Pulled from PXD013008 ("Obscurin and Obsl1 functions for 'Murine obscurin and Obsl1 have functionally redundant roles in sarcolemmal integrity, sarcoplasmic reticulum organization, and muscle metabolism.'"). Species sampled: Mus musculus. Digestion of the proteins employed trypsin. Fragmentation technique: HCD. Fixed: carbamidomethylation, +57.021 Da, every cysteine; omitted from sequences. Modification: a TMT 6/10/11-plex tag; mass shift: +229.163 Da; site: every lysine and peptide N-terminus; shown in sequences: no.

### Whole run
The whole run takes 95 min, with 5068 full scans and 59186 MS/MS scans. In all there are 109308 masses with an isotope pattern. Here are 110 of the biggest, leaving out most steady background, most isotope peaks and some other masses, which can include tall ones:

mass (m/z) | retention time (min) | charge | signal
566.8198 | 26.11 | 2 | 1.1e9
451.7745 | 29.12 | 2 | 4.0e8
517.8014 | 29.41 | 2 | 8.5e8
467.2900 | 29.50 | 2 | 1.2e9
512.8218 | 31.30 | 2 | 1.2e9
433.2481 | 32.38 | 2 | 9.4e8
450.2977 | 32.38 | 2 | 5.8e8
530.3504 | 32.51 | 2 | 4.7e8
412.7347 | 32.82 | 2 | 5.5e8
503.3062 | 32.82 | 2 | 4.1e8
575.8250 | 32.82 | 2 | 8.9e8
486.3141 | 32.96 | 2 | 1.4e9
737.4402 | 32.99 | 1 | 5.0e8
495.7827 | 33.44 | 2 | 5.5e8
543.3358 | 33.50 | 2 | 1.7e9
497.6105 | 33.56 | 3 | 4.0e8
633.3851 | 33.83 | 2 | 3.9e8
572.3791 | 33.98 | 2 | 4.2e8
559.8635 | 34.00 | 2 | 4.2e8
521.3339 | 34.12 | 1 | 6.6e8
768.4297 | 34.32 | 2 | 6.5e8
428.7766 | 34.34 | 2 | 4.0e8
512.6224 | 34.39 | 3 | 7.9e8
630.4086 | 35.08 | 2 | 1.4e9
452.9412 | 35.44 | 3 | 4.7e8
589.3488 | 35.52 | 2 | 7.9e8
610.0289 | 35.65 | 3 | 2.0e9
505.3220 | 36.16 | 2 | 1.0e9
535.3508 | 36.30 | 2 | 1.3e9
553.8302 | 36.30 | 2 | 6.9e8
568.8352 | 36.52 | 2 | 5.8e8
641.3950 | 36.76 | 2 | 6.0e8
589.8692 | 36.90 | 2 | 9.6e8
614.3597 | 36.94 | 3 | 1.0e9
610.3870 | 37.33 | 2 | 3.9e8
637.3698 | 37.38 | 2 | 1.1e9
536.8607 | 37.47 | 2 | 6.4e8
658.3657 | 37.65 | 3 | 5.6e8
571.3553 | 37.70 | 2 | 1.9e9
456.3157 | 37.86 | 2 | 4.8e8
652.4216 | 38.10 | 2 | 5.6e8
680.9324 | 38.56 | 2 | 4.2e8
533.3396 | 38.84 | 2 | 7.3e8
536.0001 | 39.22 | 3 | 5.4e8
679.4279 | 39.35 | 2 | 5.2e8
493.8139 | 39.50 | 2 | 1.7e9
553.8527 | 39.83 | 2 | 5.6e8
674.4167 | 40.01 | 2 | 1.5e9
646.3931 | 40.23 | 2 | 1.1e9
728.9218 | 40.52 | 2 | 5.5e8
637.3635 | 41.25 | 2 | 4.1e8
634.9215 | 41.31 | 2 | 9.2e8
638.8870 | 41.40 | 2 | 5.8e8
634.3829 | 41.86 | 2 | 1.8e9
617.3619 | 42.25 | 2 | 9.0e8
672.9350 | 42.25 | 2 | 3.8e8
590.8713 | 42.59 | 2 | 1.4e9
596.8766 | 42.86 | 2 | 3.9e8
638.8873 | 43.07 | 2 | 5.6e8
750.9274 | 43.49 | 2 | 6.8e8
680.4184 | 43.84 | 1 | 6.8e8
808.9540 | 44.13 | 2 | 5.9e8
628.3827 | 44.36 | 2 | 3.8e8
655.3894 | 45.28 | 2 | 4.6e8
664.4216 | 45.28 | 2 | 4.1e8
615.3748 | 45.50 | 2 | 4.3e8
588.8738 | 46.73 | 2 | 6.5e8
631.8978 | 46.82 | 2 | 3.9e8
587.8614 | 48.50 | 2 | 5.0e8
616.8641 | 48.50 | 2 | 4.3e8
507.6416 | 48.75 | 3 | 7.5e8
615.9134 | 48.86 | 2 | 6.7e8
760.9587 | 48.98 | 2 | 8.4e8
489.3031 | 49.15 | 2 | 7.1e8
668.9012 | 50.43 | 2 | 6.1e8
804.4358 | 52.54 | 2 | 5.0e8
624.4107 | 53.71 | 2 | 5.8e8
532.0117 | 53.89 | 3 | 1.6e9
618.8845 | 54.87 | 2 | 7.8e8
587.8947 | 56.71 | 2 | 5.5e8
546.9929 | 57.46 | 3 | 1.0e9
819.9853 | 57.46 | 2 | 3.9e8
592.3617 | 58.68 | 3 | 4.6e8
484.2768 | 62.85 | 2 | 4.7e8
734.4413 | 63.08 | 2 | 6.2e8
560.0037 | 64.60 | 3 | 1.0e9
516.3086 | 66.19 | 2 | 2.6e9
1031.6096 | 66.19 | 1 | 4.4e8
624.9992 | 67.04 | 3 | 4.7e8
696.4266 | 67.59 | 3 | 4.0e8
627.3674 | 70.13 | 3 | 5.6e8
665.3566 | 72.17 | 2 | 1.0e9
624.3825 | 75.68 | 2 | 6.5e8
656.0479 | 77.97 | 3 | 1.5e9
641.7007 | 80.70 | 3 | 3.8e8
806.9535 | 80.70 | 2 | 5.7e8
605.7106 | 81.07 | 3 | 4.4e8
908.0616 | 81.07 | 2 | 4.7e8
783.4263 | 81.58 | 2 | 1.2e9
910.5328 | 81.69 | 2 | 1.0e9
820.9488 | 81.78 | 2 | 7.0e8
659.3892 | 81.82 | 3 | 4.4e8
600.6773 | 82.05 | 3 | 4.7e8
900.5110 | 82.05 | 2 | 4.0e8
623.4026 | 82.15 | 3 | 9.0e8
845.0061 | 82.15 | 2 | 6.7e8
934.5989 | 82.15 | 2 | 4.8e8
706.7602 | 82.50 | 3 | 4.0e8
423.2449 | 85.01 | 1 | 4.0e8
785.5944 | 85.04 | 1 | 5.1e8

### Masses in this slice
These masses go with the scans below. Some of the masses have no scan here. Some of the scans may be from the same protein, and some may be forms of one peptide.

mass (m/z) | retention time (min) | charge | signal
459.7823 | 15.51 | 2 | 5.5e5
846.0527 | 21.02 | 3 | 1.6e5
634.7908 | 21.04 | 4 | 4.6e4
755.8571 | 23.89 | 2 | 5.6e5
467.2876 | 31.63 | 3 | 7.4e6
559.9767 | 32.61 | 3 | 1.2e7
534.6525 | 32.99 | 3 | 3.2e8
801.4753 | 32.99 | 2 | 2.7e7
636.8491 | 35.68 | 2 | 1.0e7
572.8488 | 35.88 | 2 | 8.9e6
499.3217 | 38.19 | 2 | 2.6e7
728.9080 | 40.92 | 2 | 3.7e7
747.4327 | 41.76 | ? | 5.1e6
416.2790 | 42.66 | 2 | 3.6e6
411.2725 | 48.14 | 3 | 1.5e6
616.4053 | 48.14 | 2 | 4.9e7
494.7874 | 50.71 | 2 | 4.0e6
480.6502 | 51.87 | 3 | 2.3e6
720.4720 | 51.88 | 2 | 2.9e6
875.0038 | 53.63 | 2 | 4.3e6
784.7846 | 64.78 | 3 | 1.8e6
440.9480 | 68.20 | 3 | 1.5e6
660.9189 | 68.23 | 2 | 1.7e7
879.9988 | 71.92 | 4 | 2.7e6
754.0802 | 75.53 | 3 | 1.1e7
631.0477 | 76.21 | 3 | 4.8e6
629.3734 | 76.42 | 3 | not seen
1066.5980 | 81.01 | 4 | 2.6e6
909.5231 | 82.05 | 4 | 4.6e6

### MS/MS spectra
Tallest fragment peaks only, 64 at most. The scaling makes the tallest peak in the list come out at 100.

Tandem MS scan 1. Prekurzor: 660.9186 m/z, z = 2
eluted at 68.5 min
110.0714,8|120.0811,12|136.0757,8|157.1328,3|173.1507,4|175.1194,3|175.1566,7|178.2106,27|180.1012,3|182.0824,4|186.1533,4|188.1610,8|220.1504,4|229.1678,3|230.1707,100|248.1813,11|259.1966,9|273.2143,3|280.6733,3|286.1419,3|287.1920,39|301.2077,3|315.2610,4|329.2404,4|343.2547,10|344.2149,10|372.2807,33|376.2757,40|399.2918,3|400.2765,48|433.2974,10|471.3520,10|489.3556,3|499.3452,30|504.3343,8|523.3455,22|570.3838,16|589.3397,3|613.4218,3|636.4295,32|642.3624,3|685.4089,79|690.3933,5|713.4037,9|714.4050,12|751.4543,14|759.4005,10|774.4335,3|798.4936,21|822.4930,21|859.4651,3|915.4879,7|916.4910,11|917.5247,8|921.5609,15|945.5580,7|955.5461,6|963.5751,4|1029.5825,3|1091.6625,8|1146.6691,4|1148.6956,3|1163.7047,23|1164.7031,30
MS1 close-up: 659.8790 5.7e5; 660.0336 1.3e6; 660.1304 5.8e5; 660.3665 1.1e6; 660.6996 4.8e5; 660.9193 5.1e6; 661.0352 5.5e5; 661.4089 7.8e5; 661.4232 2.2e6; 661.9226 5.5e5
Peptide: GIVADLFK
Match confidence: very high, 99%
Fragment matches:
y1: 376.2757
y2: 523.3455
y3: 636.4295
y4: 751.4543
y5: 822.4930
y6: 921.5609
b1: 287.1920
b2: 400.2765
b3: 499.3452
b4: 570.3838
b5: 685.4089
b6: 798.4936
b7: 945.5580
a1: 259.1966
a2: 372.2807
a3: 471.3520
internal-VAD: 286.1419
immonium F: 120.0811
tag ion: 230.1707

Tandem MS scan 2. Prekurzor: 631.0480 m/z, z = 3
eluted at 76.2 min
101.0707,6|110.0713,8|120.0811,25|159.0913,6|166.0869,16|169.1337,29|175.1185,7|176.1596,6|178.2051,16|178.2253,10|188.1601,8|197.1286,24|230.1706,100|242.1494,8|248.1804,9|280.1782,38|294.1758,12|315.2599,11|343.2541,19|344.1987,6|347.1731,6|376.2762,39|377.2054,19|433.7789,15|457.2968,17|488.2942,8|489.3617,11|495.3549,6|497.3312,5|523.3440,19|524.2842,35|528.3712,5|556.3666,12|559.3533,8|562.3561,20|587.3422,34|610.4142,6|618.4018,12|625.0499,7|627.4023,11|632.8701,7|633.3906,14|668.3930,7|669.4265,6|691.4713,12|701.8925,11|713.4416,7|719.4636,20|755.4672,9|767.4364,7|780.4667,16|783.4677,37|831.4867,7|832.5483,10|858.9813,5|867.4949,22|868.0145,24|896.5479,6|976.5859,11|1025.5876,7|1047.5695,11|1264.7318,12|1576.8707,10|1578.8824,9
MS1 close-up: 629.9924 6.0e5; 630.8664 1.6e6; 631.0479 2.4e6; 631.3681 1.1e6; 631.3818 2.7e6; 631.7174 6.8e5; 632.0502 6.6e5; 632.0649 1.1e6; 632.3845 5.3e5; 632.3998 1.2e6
Peptide: LNVAPVSDIIEIK + a sodium ion in place of a proton (+21.982 Da) (site open)
Match confidence: high, 90%
Fragment matches:
y1: 376.2762
y2: 489.3617
y3: 618.4018
y9: 1264.7318
y9^2: 632.8701
y10^2: 668.3930
b1: 343.2541
b2: 457.2968
b3: 556.3666
b4: 627.4023
b8: 1047.5695
a1: 315.2599
a3: 528.3712
p-H2O^3: 625.0499
tag ion: 230.1706

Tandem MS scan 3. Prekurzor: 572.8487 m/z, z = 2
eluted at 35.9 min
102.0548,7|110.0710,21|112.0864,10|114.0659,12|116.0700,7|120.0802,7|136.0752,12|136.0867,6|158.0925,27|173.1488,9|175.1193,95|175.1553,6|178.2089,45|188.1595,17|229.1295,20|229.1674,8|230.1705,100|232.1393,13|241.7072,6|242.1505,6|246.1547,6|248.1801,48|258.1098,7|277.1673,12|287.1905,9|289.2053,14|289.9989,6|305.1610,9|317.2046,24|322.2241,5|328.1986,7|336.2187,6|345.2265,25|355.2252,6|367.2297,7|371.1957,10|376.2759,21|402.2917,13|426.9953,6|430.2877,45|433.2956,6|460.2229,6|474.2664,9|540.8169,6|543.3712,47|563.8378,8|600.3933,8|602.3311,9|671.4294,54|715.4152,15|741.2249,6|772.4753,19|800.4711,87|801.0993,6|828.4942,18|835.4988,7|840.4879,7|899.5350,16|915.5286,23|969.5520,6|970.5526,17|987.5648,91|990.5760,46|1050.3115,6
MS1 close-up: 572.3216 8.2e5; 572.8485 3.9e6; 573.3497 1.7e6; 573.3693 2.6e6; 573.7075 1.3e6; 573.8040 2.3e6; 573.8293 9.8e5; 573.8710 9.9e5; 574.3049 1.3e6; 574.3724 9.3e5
Peptide: SIIQEVAR
Match confidence: very high, 99%
Fragment matches:
y1: 175.1193
y2: 246.1547
y3: 345.2265
y4: 474.2664
y5: 602.3311
y6: 715.4152
y7: 828.4942
b1: 317.2046
b2: 430.2877
b3: 543.3712
b4: 671.4294
b5: 800.4711
b6: 899.5350
y1-NH3: 158.0925
y2-NH3: 229.1295
y3-NH3: 328.1986
a1: 289.2053
a2: 402.2917
a5: 772.4753
p-H2O^2: 563.8378
internal-IQ: 242.1505
internal-QE: 258.1098
internal-IQE: 371.1957
immonium E: 102.0548
immonium R-NH3: 112.0864
tag ion: 230.1705

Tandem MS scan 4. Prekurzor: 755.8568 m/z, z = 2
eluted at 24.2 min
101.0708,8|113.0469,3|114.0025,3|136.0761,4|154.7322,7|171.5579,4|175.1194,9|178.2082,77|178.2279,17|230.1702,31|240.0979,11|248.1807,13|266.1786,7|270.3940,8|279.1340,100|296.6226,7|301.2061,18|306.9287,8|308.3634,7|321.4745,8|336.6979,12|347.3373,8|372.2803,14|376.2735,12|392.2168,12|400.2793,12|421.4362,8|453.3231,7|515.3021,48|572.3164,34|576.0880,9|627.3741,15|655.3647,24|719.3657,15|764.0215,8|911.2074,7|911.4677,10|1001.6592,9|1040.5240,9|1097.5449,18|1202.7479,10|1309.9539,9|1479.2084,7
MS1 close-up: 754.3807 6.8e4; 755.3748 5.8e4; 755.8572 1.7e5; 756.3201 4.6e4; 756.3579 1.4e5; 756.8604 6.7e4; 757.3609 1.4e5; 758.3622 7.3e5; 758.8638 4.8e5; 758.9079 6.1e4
Peptide: AVDGM[+15.9949]QQEGAPY
Match confidence: very high, 99%
Fragment matches:
y2: 279.1340
b1: 301.2061
b2: 400.2793
b3: 515.3021
b4: 572.3164
b5: 719.3657
b5-CH4SO: 655.3647
b8-CH4SO: 1040.5240
b9-CH4SO: 1097.5449
a2: 372.2803
immonium Q: 101.0708
immonium Y: 136.0761
tag ion: 230.1702

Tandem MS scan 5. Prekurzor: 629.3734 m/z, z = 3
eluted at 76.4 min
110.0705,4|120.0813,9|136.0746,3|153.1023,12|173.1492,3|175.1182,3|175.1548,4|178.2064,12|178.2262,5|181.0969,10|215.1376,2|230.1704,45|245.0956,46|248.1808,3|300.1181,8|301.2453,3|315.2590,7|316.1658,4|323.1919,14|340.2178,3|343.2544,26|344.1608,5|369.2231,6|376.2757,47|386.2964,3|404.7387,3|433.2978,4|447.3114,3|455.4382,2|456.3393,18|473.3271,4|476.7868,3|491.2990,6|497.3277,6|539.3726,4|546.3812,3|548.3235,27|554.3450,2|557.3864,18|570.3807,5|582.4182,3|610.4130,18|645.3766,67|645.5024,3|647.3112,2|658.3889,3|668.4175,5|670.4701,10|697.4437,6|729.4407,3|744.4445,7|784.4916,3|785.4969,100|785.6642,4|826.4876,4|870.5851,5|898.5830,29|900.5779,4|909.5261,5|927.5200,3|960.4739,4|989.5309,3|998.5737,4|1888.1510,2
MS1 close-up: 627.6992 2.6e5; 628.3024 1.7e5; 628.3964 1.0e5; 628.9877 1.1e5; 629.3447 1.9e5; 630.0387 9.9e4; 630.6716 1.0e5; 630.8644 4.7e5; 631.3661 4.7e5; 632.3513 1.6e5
Peptide: LITLDLPM[+15.9949]VPGDK
Match confidence: very high, 99%
Fragment matches:
y1: 376.2757
y2: 491.2990
y3: 548.3235
y4: 645.3766
y4^2: 323.1919
y5: 744.4445
b1: 343.2544
b2: 456.3393
b3: 557.3864
b4: 670.4701
b5: 785.4969
b6: 898.5830
b3-H2O: 539.3726
a1: 315.2590
a6: 870.5851
internal-IT: 215.1376
internal-PM[+15.9949]: 245.0956
tag ion: 230.1704

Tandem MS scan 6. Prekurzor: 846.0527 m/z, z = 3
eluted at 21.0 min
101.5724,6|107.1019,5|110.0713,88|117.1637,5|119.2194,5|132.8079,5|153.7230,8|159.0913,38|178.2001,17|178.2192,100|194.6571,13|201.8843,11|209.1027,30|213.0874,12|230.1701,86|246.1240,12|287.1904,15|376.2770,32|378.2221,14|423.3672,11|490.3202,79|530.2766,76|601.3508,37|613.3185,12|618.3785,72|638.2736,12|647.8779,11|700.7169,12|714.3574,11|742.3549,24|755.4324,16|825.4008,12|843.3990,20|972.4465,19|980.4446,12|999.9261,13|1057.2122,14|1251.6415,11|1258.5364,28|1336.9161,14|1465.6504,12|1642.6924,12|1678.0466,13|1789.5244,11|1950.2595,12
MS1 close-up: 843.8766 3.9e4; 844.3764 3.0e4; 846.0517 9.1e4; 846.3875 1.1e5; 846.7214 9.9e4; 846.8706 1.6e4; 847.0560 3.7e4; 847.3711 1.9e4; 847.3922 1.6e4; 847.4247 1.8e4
Peptide: GQDM[+15.9949]ETEGGGDSWDAHQNK
Match confidence: high, 90%
Fragment matches:
y1: 376.2770
y2: 490.3202
y3: 618.3785
y4: 755.4324
y4^2: 378.2221
b1: 287.1904
b3: 530.2766
y3-NH3: 601.3508
b4-CH4SO: 613.3185
b5-CH4SO: 742.3549
b7-CH4SO: 972.4465
b11-CH4SO: 1258.5364
internal-AH: 209.1027
immonium H: 110.0713
immonium W: 159.0913
tag ion: 230.1701

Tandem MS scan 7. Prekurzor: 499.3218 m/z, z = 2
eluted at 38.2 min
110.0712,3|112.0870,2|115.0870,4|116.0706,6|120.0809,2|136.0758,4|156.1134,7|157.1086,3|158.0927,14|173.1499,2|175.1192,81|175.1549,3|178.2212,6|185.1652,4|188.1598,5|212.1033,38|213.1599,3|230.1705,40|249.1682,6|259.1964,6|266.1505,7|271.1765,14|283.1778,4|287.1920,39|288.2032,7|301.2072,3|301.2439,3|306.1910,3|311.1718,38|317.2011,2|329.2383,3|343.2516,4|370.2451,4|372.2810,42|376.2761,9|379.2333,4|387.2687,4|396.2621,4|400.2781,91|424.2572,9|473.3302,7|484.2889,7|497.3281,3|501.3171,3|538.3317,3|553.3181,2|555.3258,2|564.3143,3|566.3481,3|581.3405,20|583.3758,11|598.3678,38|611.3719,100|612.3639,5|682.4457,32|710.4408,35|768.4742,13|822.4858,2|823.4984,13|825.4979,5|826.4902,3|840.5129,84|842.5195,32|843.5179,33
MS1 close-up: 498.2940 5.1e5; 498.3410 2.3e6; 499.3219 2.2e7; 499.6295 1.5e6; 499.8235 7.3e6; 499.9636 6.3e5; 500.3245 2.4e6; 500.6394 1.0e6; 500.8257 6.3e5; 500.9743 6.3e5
Peptide: GIPNVLR
Match confidence: very high, 99%
Fragment matches:
y1: 175.1192
y2: 288.2032
y3: 387.2687
y4: 501.3171
y5: 598.3678
b1: 287.1920
b2: 400.2781
b3: 497.3281
b4: 611.3719
b5: 710.4408
y1-H2O: 157.1086
y1-NH3: 158.0927
y2-NH3: 271.1765
y3-NH3: 370.2451
y4-NH3: 484.2889
y5-NH3: 581.3405
a1: 259.1964
a2: 372.2810
a4: 583.3758
a5: 682.4457
internal-VL-CO: 185.1652
internal-PN: 212.1033
internal-VL: 213.1599
internal-PNV: 311.1718
internal-IPNV: 424.2572
immonium R-NH3: 112.0870
tag ion: 230.1705

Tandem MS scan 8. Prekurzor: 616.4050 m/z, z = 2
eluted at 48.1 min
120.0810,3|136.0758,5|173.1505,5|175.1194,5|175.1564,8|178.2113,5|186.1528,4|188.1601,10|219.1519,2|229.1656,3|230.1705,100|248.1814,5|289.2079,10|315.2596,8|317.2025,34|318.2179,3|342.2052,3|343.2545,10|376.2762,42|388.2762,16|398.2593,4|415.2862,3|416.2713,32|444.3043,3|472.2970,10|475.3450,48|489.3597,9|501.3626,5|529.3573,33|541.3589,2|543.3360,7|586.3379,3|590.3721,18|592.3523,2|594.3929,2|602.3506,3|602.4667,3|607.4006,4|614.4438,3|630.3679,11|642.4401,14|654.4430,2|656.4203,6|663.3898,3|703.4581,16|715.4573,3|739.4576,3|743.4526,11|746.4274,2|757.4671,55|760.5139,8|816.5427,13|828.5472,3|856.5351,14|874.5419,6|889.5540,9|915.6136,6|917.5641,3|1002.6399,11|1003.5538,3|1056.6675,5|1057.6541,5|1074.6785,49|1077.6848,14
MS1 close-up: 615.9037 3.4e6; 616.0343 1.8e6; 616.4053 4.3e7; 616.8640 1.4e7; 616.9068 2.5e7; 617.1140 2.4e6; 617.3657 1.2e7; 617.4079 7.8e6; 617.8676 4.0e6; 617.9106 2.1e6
Peptide: SVLLDVK
Match confidence: very high, 99%
Fragment matches:
y1: 376.2762
y2: 475.3450
y3: 590.3721
y4: 703.4581
y5: 816.5427
y6: 915.6136
b1: 317.2025
b2: 416.2713
b3: 529.3573
b4: 642.4401
b5: 757.4671
b6: 856.5351
b2-H2O: 398.2593
b5-H2O: 739.4576
a1: 289.2079
a2: 388.2762
a3: 501.3626
a4: 614.4438
p-H2O^2: 607.4006
internal-LLD: 342.2052
tag ion: 230.1705

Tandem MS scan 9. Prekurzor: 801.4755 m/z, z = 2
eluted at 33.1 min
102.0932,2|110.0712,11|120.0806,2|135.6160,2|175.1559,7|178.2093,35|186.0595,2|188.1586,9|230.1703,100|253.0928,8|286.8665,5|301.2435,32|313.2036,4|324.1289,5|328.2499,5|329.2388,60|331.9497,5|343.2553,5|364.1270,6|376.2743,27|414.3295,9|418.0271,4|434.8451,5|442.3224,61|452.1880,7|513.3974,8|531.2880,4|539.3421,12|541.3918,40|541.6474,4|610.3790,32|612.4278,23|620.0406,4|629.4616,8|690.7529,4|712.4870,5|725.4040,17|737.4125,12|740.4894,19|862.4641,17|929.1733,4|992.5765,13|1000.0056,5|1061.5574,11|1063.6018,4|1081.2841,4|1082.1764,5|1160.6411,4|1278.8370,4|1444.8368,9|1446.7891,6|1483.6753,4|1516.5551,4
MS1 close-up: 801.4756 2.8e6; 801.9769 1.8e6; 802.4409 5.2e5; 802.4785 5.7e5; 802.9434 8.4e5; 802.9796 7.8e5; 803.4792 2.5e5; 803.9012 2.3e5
Peptide: VLVAQHDAYK
Match confidence: very high, 99%
Fragment matches:
y1: 376.2743
y2: 539.3421
y3: 610.3790
y4: 725.4040
y5: 862.4641
y7: 1061.5574
y7^2: 531.2880
y8: 1160.6411
b1: 329.2388
b2: 442.3224
b3: 541.3918
b4: 612.4278
b5: 740.4894
b7: 992.5765
b8: 1063.6018
a1: 301.2435
a2: 414.3295
a3: 513.3974
internal-HD: 253.0928
internal-HDA: 324.1289
internal-AQHD: 452.1880
immonium H: 110.0712
tag ion: 230.1703

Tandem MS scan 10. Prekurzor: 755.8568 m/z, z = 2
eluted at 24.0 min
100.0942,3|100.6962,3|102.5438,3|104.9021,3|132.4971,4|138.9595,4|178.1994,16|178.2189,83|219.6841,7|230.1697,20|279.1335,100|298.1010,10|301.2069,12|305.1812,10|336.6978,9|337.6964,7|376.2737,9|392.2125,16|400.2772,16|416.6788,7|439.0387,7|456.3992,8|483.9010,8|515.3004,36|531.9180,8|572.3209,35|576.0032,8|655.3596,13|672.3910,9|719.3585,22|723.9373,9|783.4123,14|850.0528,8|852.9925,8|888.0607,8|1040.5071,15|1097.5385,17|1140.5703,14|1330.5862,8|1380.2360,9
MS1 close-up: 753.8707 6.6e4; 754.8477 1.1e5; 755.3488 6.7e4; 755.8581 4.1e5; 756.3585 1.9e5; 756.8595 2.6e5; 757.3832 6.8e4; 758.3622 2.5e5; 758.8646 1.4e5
The same precursor as scan 4 and at about the same time. The peaks in common include that scan's b1, b2, b3, b4, b5 and y2.
Peptide: AVDGM[+15.9949]QQEGAPY
Match confidence: very high, 99%
Fragment matches:
y2: 279.1335
b1: 301.2069
b2: 400.2772
b3: 515.3004
b4: 572.3209
b5: 719.3585
b5-CH4SO: 655.3596
b9-CH4SO: 1097.5385
tag ion: 230.1697

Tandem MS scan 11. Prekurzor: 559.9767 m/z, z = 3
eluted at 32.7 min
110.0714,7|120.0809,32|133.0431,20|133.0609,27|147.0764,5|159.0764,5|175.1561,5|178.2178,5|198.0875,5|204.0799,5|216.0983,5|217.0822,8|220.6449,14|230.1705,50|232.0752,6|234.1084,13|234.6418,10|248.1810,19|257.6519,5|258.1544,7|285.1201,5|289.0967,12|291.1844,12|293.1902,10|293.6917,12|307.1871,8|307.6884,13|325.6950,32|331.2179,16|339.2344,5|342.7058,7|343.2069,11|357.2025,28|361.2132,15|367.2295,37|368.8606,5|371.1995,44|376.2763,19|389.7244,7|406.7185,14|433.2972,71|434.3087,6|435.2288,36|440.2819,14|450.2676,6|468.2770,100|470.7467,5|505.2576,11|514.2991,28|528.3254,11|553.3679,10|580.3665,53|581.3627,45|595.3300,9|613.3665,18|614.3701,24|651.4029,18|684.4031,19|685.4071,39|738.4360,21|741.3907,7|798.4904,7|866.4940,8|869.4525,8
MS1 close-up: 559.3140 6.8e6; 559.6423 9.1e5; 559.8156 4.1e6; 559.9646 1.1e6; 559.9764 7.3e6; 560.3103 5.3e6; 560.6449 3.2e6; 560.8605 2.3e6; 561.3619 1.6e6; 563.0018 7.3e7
Peptide: THICAGASAFGK
Match confidence: very high, 99%
Fragment matches:
y1: 376.2763
y2: 433.2972
y3: 580.3665
y4: 651.4029
y5: 738.4360
y7: 866.4940
b1: 331.2179
b2: 468.2770
b2^2: 234.6418
b3: 581.3627
b3^2: 291.1844
b4: 741.3907
b4^2: 371.1995
b5^2: 406.7185
b6: 869.4525
b6^2: 435.2288
b7^2: 470.7467
b2-H2O: 450.2676
b8-H2O^2: 505.2576
a2: 440.2819
a3: 553.3679
internal-AS: 159.0764
internal-GAS-H2O: 198.0875
internal-CA-CO: 204.0799
internal-GAS: 216.0983
internal-CA: 232.0752
internal-CAG: 289.0967
immonium H: 110.0714
immonium F: 120.0809
immonium C(cam): 133.0431
tag ion: 230.1705

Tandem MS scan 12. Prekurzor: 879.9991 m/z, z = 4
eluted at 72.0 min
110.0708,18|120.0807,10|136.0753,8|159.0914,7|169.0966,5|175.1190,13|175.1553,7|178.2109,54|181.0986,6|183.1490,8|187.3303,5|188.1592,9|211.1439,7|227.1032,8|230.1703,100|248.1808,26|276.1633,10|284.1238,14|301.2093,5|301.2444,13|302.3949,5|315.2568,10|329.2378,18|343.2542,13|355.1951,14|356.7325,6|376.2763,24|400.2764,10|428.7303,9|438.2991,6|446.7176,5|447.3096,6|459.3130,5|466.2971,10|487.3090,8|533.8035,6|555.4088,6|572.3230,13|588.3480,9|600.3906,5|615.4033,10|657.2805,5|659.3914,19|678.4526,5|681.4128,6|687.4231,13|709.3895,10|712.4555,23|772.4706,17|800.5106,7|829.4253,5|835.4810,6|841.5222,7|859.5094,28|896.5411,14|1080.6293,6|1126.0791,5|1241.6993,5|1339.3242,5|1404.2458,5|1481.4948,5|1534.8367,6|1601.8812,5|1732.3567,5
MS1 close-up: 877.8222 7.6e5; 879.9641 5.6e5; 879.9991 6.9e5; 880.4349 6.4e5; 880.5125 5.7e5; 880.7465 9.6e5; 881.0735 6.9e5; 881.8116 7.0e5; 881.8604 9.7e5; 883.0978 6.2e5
Peptide: AVTSALSPEGVLSIQATPASAQAQLPSPPAAK
Match confidence: high, 90%
Fragment matches:
y1: 376.2763
y2: 447.3096
y4: 615.4033
y5: 712.4555
y5^2: 356.7325
y7: 896.5411
b1: 301.2093
b2: 400.2764
b4: 588.3480
b5: 659.3914
b6: 772.4706
b7: 859.5094
b11: 1241.6993
internal-PEG: 284.1238
tag ion: 230.1703

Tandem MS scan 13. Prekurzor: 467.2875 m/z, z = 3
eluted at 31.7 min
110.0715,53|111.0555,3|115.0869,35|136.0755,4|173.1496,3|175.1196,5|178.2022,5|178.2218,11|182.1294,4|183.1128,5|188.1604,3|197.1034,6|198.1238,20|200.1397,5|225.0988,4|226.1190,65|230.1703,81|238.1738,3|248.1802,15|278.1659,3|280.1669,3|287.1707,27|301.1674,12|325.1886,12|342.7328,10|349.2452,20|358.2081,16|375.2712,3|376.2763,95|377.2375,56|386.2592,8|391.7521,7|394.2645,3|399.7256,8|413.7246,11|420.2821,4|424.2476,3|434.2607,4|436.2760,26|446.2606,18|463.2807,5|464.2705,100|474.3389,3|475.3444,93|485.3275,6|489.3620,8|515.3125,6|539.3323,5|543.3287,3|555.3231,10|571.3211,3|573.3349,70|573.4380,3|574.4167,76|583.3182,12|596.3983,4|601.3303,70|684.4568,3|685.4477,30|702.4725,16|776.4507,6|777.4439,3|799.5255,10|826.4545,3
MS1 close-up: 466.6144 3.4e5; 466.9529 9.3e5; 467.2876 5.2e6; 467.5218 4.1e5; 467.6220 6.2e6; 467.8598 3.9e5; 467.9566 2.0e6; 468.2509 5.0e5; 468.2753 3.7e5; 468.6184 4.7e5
Peptide: FSHPQVVK
Match confidence: very high, 99%
Fragment matches:
y1: 376.2763
y2: 475.3444
y2^2: 238.1738
y3: 574.4167
y4: 702.4725
y5: 799.5255
b1: 377.2375
b2: 464.2705
b3: 601.3303
b3^2: 301.1674
b5^2: 413.7246
y4-H2O: 684.4568
y4-NH3: 685.4477
y5-NH3^2: 391.7521
b2-H2O: 446.2606
b3-H2O: 583.3182
a1: 349.2452
a2: 436.2760
a3: 573.3349
internal-SH-CO: 197.1034
internal-PQ-CO: 198.1238
internal-SH: 225.0988
internal-PQ: 226.1190
internal-PQV: 325.1886
immonium H: 110.0715
tag ion: 230.1703

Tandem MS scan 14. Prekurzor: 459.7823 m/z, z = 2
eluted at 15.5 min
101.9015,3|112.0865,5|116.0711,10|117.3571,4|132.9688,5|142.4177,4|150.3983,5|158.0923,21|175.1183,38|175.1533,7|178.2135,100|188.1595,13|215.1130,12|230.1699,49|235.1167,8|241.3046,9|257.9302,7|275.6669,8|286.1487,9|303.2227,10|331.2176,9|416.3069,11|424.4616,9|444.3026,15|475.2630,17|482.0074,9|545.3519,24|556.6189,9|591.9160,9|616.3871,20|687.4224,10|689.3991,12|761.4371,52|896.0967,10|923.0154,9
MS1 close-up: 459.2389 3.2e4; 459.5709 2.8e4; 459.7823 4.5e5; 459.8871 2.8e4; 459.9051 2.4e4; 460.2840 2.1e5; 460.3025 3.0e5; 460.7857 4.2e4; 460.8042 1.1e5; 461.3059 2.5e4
Peptide: TITAAGR
Match confidence: very high, 99%
Fragment matches:
y1: 175.1183
y5: 475.2630
b1: 331.2176
b2: 444.3026
b3: 545.3519
b4: 616.3871
b5: 687.4224
y1-NH3: 158.0923
y2-NH3: 215.1130
y3-NH3: 286.1487
a1: 303.2227
a2: 416.3069
immonium R-NH3: 112.0865
tag ion: 230.1699

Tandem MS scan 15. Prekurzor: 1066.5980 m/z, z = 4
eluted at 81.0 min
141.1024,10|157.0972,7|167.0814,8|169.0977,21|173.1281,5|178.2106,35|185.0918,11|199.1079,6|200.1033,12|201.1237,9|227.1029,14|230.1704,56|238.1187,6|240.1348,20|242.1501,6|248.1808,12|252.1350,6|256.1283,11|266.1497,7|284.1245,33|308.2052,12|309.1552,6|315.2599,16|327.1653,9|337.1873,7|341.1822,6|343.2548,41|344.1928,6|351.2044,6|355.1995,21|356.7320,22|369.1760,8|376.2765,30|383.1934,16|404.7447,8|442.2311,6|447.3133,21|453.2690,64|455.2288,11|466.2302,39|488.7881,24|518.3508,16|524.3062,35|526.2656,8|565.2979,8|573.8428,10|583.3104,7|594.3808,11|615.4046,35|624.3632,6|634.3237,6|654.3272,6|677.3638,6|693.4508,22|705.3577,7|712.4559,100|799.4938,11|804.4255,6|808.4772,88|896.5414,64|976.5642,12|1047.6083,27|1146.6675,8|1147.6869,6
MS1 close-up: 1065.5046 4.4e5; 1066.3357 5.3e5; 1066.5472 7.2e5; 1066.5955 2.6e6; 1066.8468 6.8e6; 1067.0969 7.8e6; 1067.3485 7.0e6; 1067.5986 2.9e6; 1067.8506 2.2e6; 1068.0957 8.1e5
Compared with scan 12, this peptide measures about 746.40 Da heavier. Shared peaks include scan 12's y1, y2, y4, y5, y5^2 and y7. Moved by the same mass: scan 12's b1 to 1047.6083 (b9 here), b2 to 1146.6675 (b10 here).
Peptide: LPPGVDPAAVTSALSPEGVLSIQATPASAQAQLPSPPAAK
Match confidence: high, 90%
Fragment matches:
y1: 376.2765
y2: 447.3133
y3: 518.3508
y4: 615.4046
y4^2: 308.2052
y5: 712.4559
y5^2: 356.7320
y6: 799.4938
y7: 896.5414
b1: 343.2548
b4: 594.3808
b5: 693.4508
b6: 808.4772
b8: 976.5642
b9: 1047.6083
b10: 1146.6675
a1: 315.2599
internal-PA-CO: 141.1024
internal-GV: 157.0972
internal-SP-H2O: 167.0814
internal-PA: 169.0977
internal-VT-CO: 173.1281
internal-SP: 185.0918
internal-TP: 199.1079
internal-QA: 200.1033
internal-VT: 201.1237
internal-PE: 227.1029
internal-PAS-H2O: 238.1187
internal-PAA: 240.1348
internal-IQ: 242.1501
internal-PPG: 252.1350
internal-PAS: 256.1283
internal-PPA: 266.1497
internal-DPA: 284.1245
internal-PASA: 327.1653
internal-PPAA: 337.1873
internal-ATPA: 341.1822
internal-PPGV: 351.2044
internal-PGVD: 369.1760
internal-VDPA: 383.1934
internal-PASAQ: 455.2288
internal-PPGVD: 466.2302
internal-PASAQA: 526.2656
internal-PEGVLS: 583.3104
tag ion: 230.1704

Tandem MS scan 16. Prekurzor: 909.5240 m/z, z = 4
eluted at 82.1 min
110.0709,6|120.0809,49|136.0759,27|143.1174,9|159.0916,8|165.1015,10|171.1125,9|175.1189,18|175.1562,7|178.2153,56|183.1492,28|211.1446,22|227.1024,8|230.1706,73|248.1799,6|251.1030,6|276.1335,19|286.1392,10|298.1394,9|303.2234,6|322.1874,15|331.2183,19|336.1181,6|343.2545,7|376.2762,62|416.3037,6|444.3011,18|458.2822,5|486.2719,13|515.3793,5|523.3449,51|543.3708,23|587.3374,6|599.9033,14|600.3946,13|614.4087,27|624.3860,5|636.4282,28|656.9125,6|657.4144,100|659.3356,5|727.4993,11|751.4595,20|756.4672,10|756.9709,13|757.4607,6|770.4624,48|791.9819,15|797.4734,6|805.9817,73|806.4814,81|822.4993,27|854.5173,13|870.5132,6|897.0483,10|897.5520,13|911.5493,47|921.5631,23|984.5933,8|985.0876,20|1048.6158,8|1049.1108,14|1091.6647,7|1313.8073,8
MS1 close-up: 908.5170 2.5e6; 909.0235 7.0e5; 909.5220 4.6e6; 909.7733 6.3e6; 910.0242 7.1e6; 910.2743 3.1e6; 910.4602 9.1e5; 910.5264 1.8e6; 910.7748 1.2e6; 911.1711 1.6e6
Against scan 1, this peptide measures about 2314.24 Da heavier. Shared peaks include scan 1's y1, y2, y3, y4, y5 and y6.
Peptide: TIVAINKDPEAPIFQVADYGIVADLFK
Match confidence: very high, 99%
Fragment matches:
y1: 376.2762
y2: 523.3449
y3: 636.4282
y4: 751.4595
y5: 822.4993
y6: 921.5631
y8: 1091.6647
b1: 331.2183
b2: 444.3011
b3: 543.3708
b4: 614.4087
b5: 727.4993
b7^2: 599.9033
b8: 1313.8073
b8^2: 657.4144
b10^2: 770.4624
b11^2: 805.9817
b12^2: 854.5173
b14^2: 984.5933
b15^2: 1048.6158
b11-NH3^2: 797.4734
a1: 303.2234
a2: 416.3037
a3: 515.3793
internal-VA-CO: 143.1174
internal-VA: 171.1125
internal-PI-CO: 183.1492
internal-PI: 211.1446
internal-PE: 227.1024
internal-FQ: 276.1335
internal-VAD: 286.1392
internal-PEA: 298.1394
internal-DYG: 336.1181
internal-PIFQ: 486.2719
internal-NKD: 587.3374
immonium F: 120.0809
immonium Y: 136.0759
tag ion: 230.1706
b11^2 iso1: 806.4814
b15^2 iso1: 1049.1108

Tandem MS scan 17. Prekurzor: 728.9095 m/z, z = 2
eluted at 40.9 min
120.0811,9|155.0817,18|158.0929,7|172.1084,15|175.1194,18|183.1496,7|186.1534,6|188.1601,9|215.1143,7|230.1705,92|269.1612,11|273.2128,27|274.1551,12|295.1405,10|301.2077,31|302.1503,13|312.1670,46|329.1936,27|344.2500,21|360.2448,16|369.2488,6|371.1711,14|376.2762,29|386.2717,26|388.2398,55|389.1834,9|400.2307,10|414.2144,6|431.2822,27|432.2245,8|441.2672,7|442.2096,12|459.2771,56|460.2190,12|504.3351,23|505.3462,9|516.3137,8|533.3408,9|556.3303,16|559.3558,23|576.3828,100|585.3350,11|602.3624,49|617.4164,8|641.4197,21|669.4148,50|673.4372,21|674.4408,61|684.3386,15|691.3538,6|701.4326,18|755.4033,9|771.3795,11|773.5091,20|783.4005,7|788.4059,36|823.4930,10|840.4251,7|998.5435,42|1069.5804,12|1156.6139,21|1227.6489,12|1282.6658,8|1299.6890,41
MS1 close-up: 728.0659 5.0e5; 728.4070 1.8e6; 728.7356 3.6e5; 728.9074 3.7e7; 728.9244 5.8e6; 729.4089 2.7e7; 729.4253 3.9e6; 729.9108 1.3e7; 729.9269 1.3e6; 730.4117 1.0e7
Peptide: ASAPLPGFSAPGR
Match confidence: very high, 99%
Fragment matches:
y1: 175.1194
y3: 329.1936
y4: 400.2307
y7: 691.3538
y8: 788.4059
y10: 998.5435
y11: 1069.5804
y12: 1156.6139
b1: 301.2077
b2: 388.2398
b3: 459.2771
b4: 556.3303
b5: 669.4148
b7: 823.4930
y1-NH3: 158.0929
y2-NH3: 215.1143
y3-NH3: 312.1670
y8-NH3: 771.3795
b3-H2O: 441.2672
a1: 273.2128
a2: 360.2448
a3: 431.2822
a5: 641.4197
internal-PG: 155.0817
internal-PGF: 302.1503
internal-PGFS: 389.1834
internal-PGFSA: 460.2190
immonium F: 120.0811
tag ion: 230.1705

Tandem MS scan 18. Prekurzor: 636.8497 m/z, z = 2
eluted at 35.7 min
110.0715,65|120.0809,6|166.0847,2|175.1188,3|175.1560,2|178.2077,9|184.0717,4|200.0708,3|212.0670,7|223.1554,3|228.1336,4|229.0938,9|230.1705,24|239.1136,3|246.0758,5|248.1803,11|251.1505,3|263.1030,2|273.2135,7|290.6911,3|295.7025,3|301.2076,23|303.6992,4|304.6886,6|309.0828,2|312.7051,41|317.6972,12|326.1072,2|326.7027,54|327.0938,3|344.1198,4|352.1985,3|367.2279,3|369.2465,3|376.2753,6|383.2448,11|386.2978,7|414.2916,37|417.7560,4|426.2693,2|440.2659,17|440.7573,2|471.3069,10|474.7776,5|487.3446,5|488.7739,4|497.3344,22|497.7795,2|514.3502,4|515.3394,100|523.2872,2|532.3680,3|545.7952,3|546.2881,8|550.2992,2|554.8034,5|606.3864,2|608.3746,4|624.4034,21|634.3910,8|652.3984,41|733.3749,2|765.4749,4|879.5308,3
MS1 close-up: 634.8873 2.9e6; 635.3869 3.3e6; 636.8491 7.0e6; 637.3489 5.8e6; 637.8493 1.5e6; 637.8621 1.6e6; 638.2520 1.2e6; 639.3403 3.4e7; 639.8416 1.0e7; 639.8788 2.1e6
Peptide: AITHLNNNF
Match confidence: very high, 98%
Fragment matches:
y1: 166.0847
b1: 301.2076
b2: 414.2916
b3: 515.3394
b4: 652.3984
b4^2: 326.7027
b5: 765.4749
b5^2: 383.2448
b6: 879.5308
b6^2: 440.2659
y2-NH3: 263.1030
b4-H2O: 634.3910
b4-H2O^2: 317.6972
b7-NH3^2: 488.7739
b8-NH3^2: 545.7952
a1: 273.2135
a2: 386.2978
a3: 487.3446
a4: 624.4034
internal-HL-CO: 223.1554
internal-LN: 228.1336
internal-NN: 229.0938
internal-TH: 239.1136
internal-HL: 251.1505
internal-ITH: 352.1985
immonium H: 110.0715
immonium F: 120.0809
tag ion: 230.1705

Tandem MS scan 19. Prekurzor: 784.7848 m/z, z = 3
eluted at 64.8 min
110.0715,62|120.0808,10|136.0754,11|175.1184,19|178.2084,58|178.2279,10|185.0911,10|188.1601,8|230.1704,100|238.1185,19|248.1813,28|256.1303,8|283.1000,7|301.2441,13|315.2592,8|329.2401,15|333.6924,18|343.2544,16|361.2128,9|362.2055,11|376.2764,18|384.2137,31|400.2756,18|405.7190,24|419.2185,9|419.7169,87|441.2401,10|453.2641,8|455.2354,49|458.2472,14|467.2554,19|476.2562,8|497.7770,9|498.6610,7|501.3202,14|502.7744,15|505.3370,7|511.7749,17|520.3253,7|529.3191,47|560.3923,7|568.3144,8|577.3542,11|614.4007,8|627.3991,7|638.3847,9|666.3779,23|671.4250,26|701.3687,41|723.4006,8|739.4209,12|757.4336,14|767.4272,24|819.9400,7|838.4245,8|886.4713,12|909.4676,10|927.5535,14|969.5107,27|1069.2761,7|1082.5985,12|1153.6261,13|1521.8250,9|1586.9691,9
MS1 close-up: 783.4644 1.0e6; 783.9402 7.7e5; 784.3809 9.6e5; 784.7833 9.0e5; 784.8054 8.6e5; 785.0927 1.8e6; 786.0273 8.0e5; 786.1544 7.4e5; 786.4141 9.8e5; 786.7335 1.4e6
Peptide: VGEGEHAILLLPGM[+15.9949]LGSGK
Match confidence: very high, 99%
Fragment matches:
y1: 376.2764
y3: 520.3253
y4: 577.3542
b1: 329.2401
b5: 701.3687
b6: 838.4245
b6^2: 419.7169
b7: 909.4676
b7^2: 455.2354
b8^2: 511.7749
b9^2: 568.3144
y8-CH4SO: 927.5535
b8-H2O^2: 502.7744
a1: 301.2441
immonium H: 110.0715
tag ion: 230.1704

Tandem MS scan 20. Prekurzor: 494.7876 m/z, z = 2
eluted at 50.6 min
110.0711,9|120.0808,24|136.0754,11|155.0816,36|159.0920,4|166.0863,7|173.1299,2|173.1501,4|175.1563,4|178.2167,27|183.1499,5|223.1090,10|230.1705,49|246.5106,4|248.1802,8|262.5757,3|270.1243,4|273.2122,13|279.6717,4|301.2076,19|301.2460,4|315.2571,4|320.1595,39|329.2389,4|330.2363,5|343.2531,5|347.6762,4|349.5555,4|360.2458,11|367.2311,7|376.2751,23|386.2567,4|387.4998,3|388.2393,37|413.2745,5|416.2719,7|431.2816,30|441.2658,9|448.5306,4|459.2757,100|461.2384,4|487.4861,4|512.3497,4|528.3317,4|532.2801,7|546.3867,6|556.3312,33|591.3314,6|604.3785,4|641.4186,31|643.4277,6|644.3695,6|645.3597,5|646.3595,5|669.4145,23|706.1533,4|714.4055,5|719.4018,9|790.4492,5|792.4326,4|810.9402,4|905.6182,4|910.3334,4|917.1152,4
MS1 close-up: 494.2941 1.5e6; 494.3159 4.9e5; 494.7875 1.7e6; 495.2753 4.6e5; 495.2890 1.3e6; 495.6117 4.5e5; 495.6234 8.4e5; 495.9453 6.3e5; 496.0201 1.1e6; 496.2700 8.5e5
Relative to scan 17, the neutral mass is about 468.24 Da lighter. Shared peaks include scan 17's b1, b2, b3, b4 and b5. Shifted by that mass: scan 17's y7 to 223.1090 (y2 here), y8 to 320.1595 (y3 here).
Peptide: ASAPLPGF
Match confidence: very high, 99%
Fragment matches:
y1: 166.0863
y2: 223.1090
y3: 320.1595
b1: 301.2076
b2: 388.2393
b3: 459.2757
b4: 556.3312
b5: 669.4145
b3-H2O: 441.2658
a1: 273.2122
a2: 360.2458
a3: 431.2816
a4: 528.3317
a5: 641.4186
internal-PG: 155.0816
immonium F: 120.0808
tag ion: 230.1705

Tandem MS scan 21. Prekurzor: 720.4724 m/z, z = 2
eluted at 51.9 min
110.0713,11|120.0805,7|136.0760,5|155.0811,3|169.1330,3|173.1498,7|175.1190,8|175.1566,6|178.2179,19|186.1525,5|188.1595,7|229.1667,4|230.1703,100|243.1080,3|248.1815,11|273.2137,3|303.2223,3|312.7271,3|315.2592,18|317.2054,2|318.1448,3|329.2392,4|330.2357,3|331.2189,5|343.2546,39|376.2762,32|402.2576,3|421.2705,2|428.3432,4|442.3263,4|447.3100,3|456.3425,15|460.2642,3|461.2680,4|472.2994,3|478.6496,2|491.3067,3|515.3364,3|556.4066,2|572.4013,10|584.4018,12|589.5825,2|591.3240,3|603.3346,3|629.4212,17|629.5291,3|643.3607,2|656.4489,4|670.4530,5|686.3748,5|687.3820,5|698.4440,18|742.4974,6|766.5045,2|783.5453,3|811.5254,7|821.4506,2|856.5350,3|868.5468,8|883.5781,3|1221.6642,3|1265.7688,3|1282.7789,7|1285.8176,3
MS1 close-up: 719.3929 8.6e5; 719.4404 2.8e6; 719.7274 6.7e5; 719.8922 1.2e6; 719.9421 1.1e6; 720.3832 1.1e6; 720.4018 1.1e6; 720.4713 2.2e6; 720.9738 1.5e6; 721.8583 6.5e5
Peptide: LIQNLGPVK
Match confidence: very high, 99%
Fragment matches:
y1: 376.2762
y3: 572.4013
y4: 629.4212
y5: 742.4974
y6: 856.5350
b1: 343.2546
b2: 456.3425
b3: 584.4018
b4: 698.4440
b5: 811.5254
b6: 868.5468
a1: 315.2592
a2: 428.3432
a3: 556.4066
tag ion: 230.1703

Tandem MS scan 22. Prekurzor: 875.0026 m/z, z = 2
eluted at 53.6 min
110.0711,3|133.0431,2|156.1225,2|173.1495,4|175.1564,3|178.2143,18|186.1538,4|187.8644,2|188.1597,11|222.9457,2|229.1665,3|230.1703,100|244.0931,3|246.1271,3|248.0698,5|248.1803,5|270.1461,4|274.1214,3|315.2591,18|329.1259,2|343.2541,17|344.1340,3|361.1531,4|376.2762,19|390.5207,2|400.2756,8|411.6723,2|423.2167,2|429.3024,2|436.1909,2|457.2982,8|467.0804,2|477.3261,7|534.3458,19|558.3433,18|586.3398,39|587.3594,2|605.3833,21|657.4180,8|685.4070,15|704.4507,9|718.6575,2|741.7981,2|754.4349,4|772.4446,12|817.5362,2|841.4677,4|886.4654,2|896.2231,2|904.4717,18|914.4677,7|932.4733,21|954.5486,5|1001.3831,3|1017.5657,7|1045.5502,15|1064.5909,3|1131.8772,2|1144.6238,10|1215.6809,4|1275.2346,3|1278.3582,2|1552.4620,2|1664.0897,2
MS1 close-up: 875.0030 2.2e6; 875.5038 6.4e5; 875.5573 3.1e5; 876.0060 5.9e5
Peptide: LGGEVSCLVAGTK
Match confidence: very high, 99%
Fragment matches:
y1: 376.2762
y2: 477.3261
y3: 534.3458
y4: 605.3833
y5: 704.4507
y6: 817.5362
y8: 1064.5909
b1: 343.2541
b2: 400.2756
b3: 457.2982
b4: 586.3398
b5: 685.4070
b6: 772.4446
b7: 932.4733
b8: 1045.5502
b9: 1144.6238
b6-H2O: 754.4349
b7-H2O: 914.4677
a1: 315.2591
a3: 429.3024
a4: 558.3433
a5: 657.4180
a7: 904.4717
a8: 1017.5657
internal-GGE: 244.0931
internal-CL-CO: 246.1271
internal-SC: 248.0698
internal-CL: 274.1214
internal-SCL: 361.1531
immonium C(cam): 133.0431
tag ion: 230.1703

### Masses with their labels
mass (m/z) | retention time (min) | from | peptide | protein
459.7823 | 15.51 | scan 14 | TITAAGR | Etfa
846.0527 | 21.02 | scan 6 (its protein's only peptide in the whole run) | GQDM[+15.9949]ETEGGGDSWDAHQNK | Tmed2 (rests on one peptide)
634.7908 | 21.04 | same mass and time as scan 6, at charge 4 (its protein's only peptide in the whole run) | GQDM[+15.9949]ETEGGGDSWDAHQNK | Tmed2 (rests on one peptide)
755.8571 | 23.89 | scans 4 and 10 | AVDGM[+15.9949]QQEGAPY | Gart
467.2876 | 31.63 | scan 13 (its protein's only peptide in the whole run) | FSHPQVVK | Gpihbp1 (rests on one peptide)
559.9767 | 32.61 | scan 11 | THICAGASAFGK | Etfa
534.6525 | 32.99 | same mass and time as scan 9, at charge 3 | VLVAQHDAYK | Etfa
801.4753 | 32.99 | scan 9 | VLVAQHDAYK | Etfa
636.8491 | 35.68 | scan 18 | AITHLNNNF | Hnrnpl
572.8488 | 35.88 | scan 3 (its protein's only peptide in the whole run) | SIIQEVAR | Tmx3 (rests on one peptide)
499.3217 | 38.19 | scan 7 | GIPNVLR | Uqcrq
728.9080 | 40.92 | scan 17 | ASAPLPGFSAPGR | Hspb6
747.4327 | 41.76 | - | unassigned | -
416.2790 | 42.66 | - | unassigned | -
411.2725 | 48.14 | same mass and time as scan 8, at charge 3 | SVLLDVK | Hspb6
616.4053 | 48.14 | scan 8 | SVLLDVK | Hspb6
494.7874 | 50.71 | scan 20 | ASAPLPGF | Hspb6
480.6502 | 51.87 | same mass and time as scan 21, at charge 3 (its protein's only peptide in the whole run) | LIQNLGPVK | Inpp1 (rests on one peptide)
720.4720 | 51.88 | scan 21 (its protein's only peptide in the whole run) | LIQNLGPVK | Inpp1 (rests on one peptide)
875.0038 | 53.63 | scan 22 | LGGEVSCLVAGTK | Etfa
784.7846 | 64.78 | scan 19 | VGEGEHAILLLPGM[+15.9949]LGSGK | Bphl
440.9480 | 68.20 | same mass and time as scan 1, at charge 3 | GIVADLFK | Etfa
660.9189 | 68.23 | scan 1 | GIVADLFK | Etfa
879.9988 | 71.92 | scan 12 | AVTSALSPEGVLSIQATPASAQAQLPSPPAAK | Hspb6
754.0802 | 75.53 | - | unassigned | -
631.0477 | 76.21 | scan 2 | LNVAPVSDIIEIK and a sodium ion in place of a proton (+21.982 Da), position not fixed by the fragments | Etfa
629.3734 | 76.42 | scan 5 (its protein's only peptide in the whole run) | LITLDLPM[+15.9949]VPGDK | Scn4a (rests on one peptide)
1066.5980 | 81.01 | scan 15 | LPPGVDPAAVTSALSPEGVLSIQATPASAQAQLPSPPAAK | Hspb6
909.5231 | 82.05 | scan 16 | TIVAINKDPEAPIFQVADYGIVADLFK | Etfa

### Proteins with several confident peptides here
- Scans 1, 2, 9, 11, 14, 16 and 22: 7 peptides of Electron transfer flavoprotein subunit alpha, mitochondrial (Etfa, Q99LC5). These scans cover residues 40-59, 76-85, 106-117, 127-139 and 295-321 of its 333 residues.
- Scans 8, 12, 15, 17 and 20: 5 peptides of Heat shock protein beta-6 (Hspb6, Q5EBG6). These scans cover residues 15-27, 75-81 and 123-162 of its 162 residues.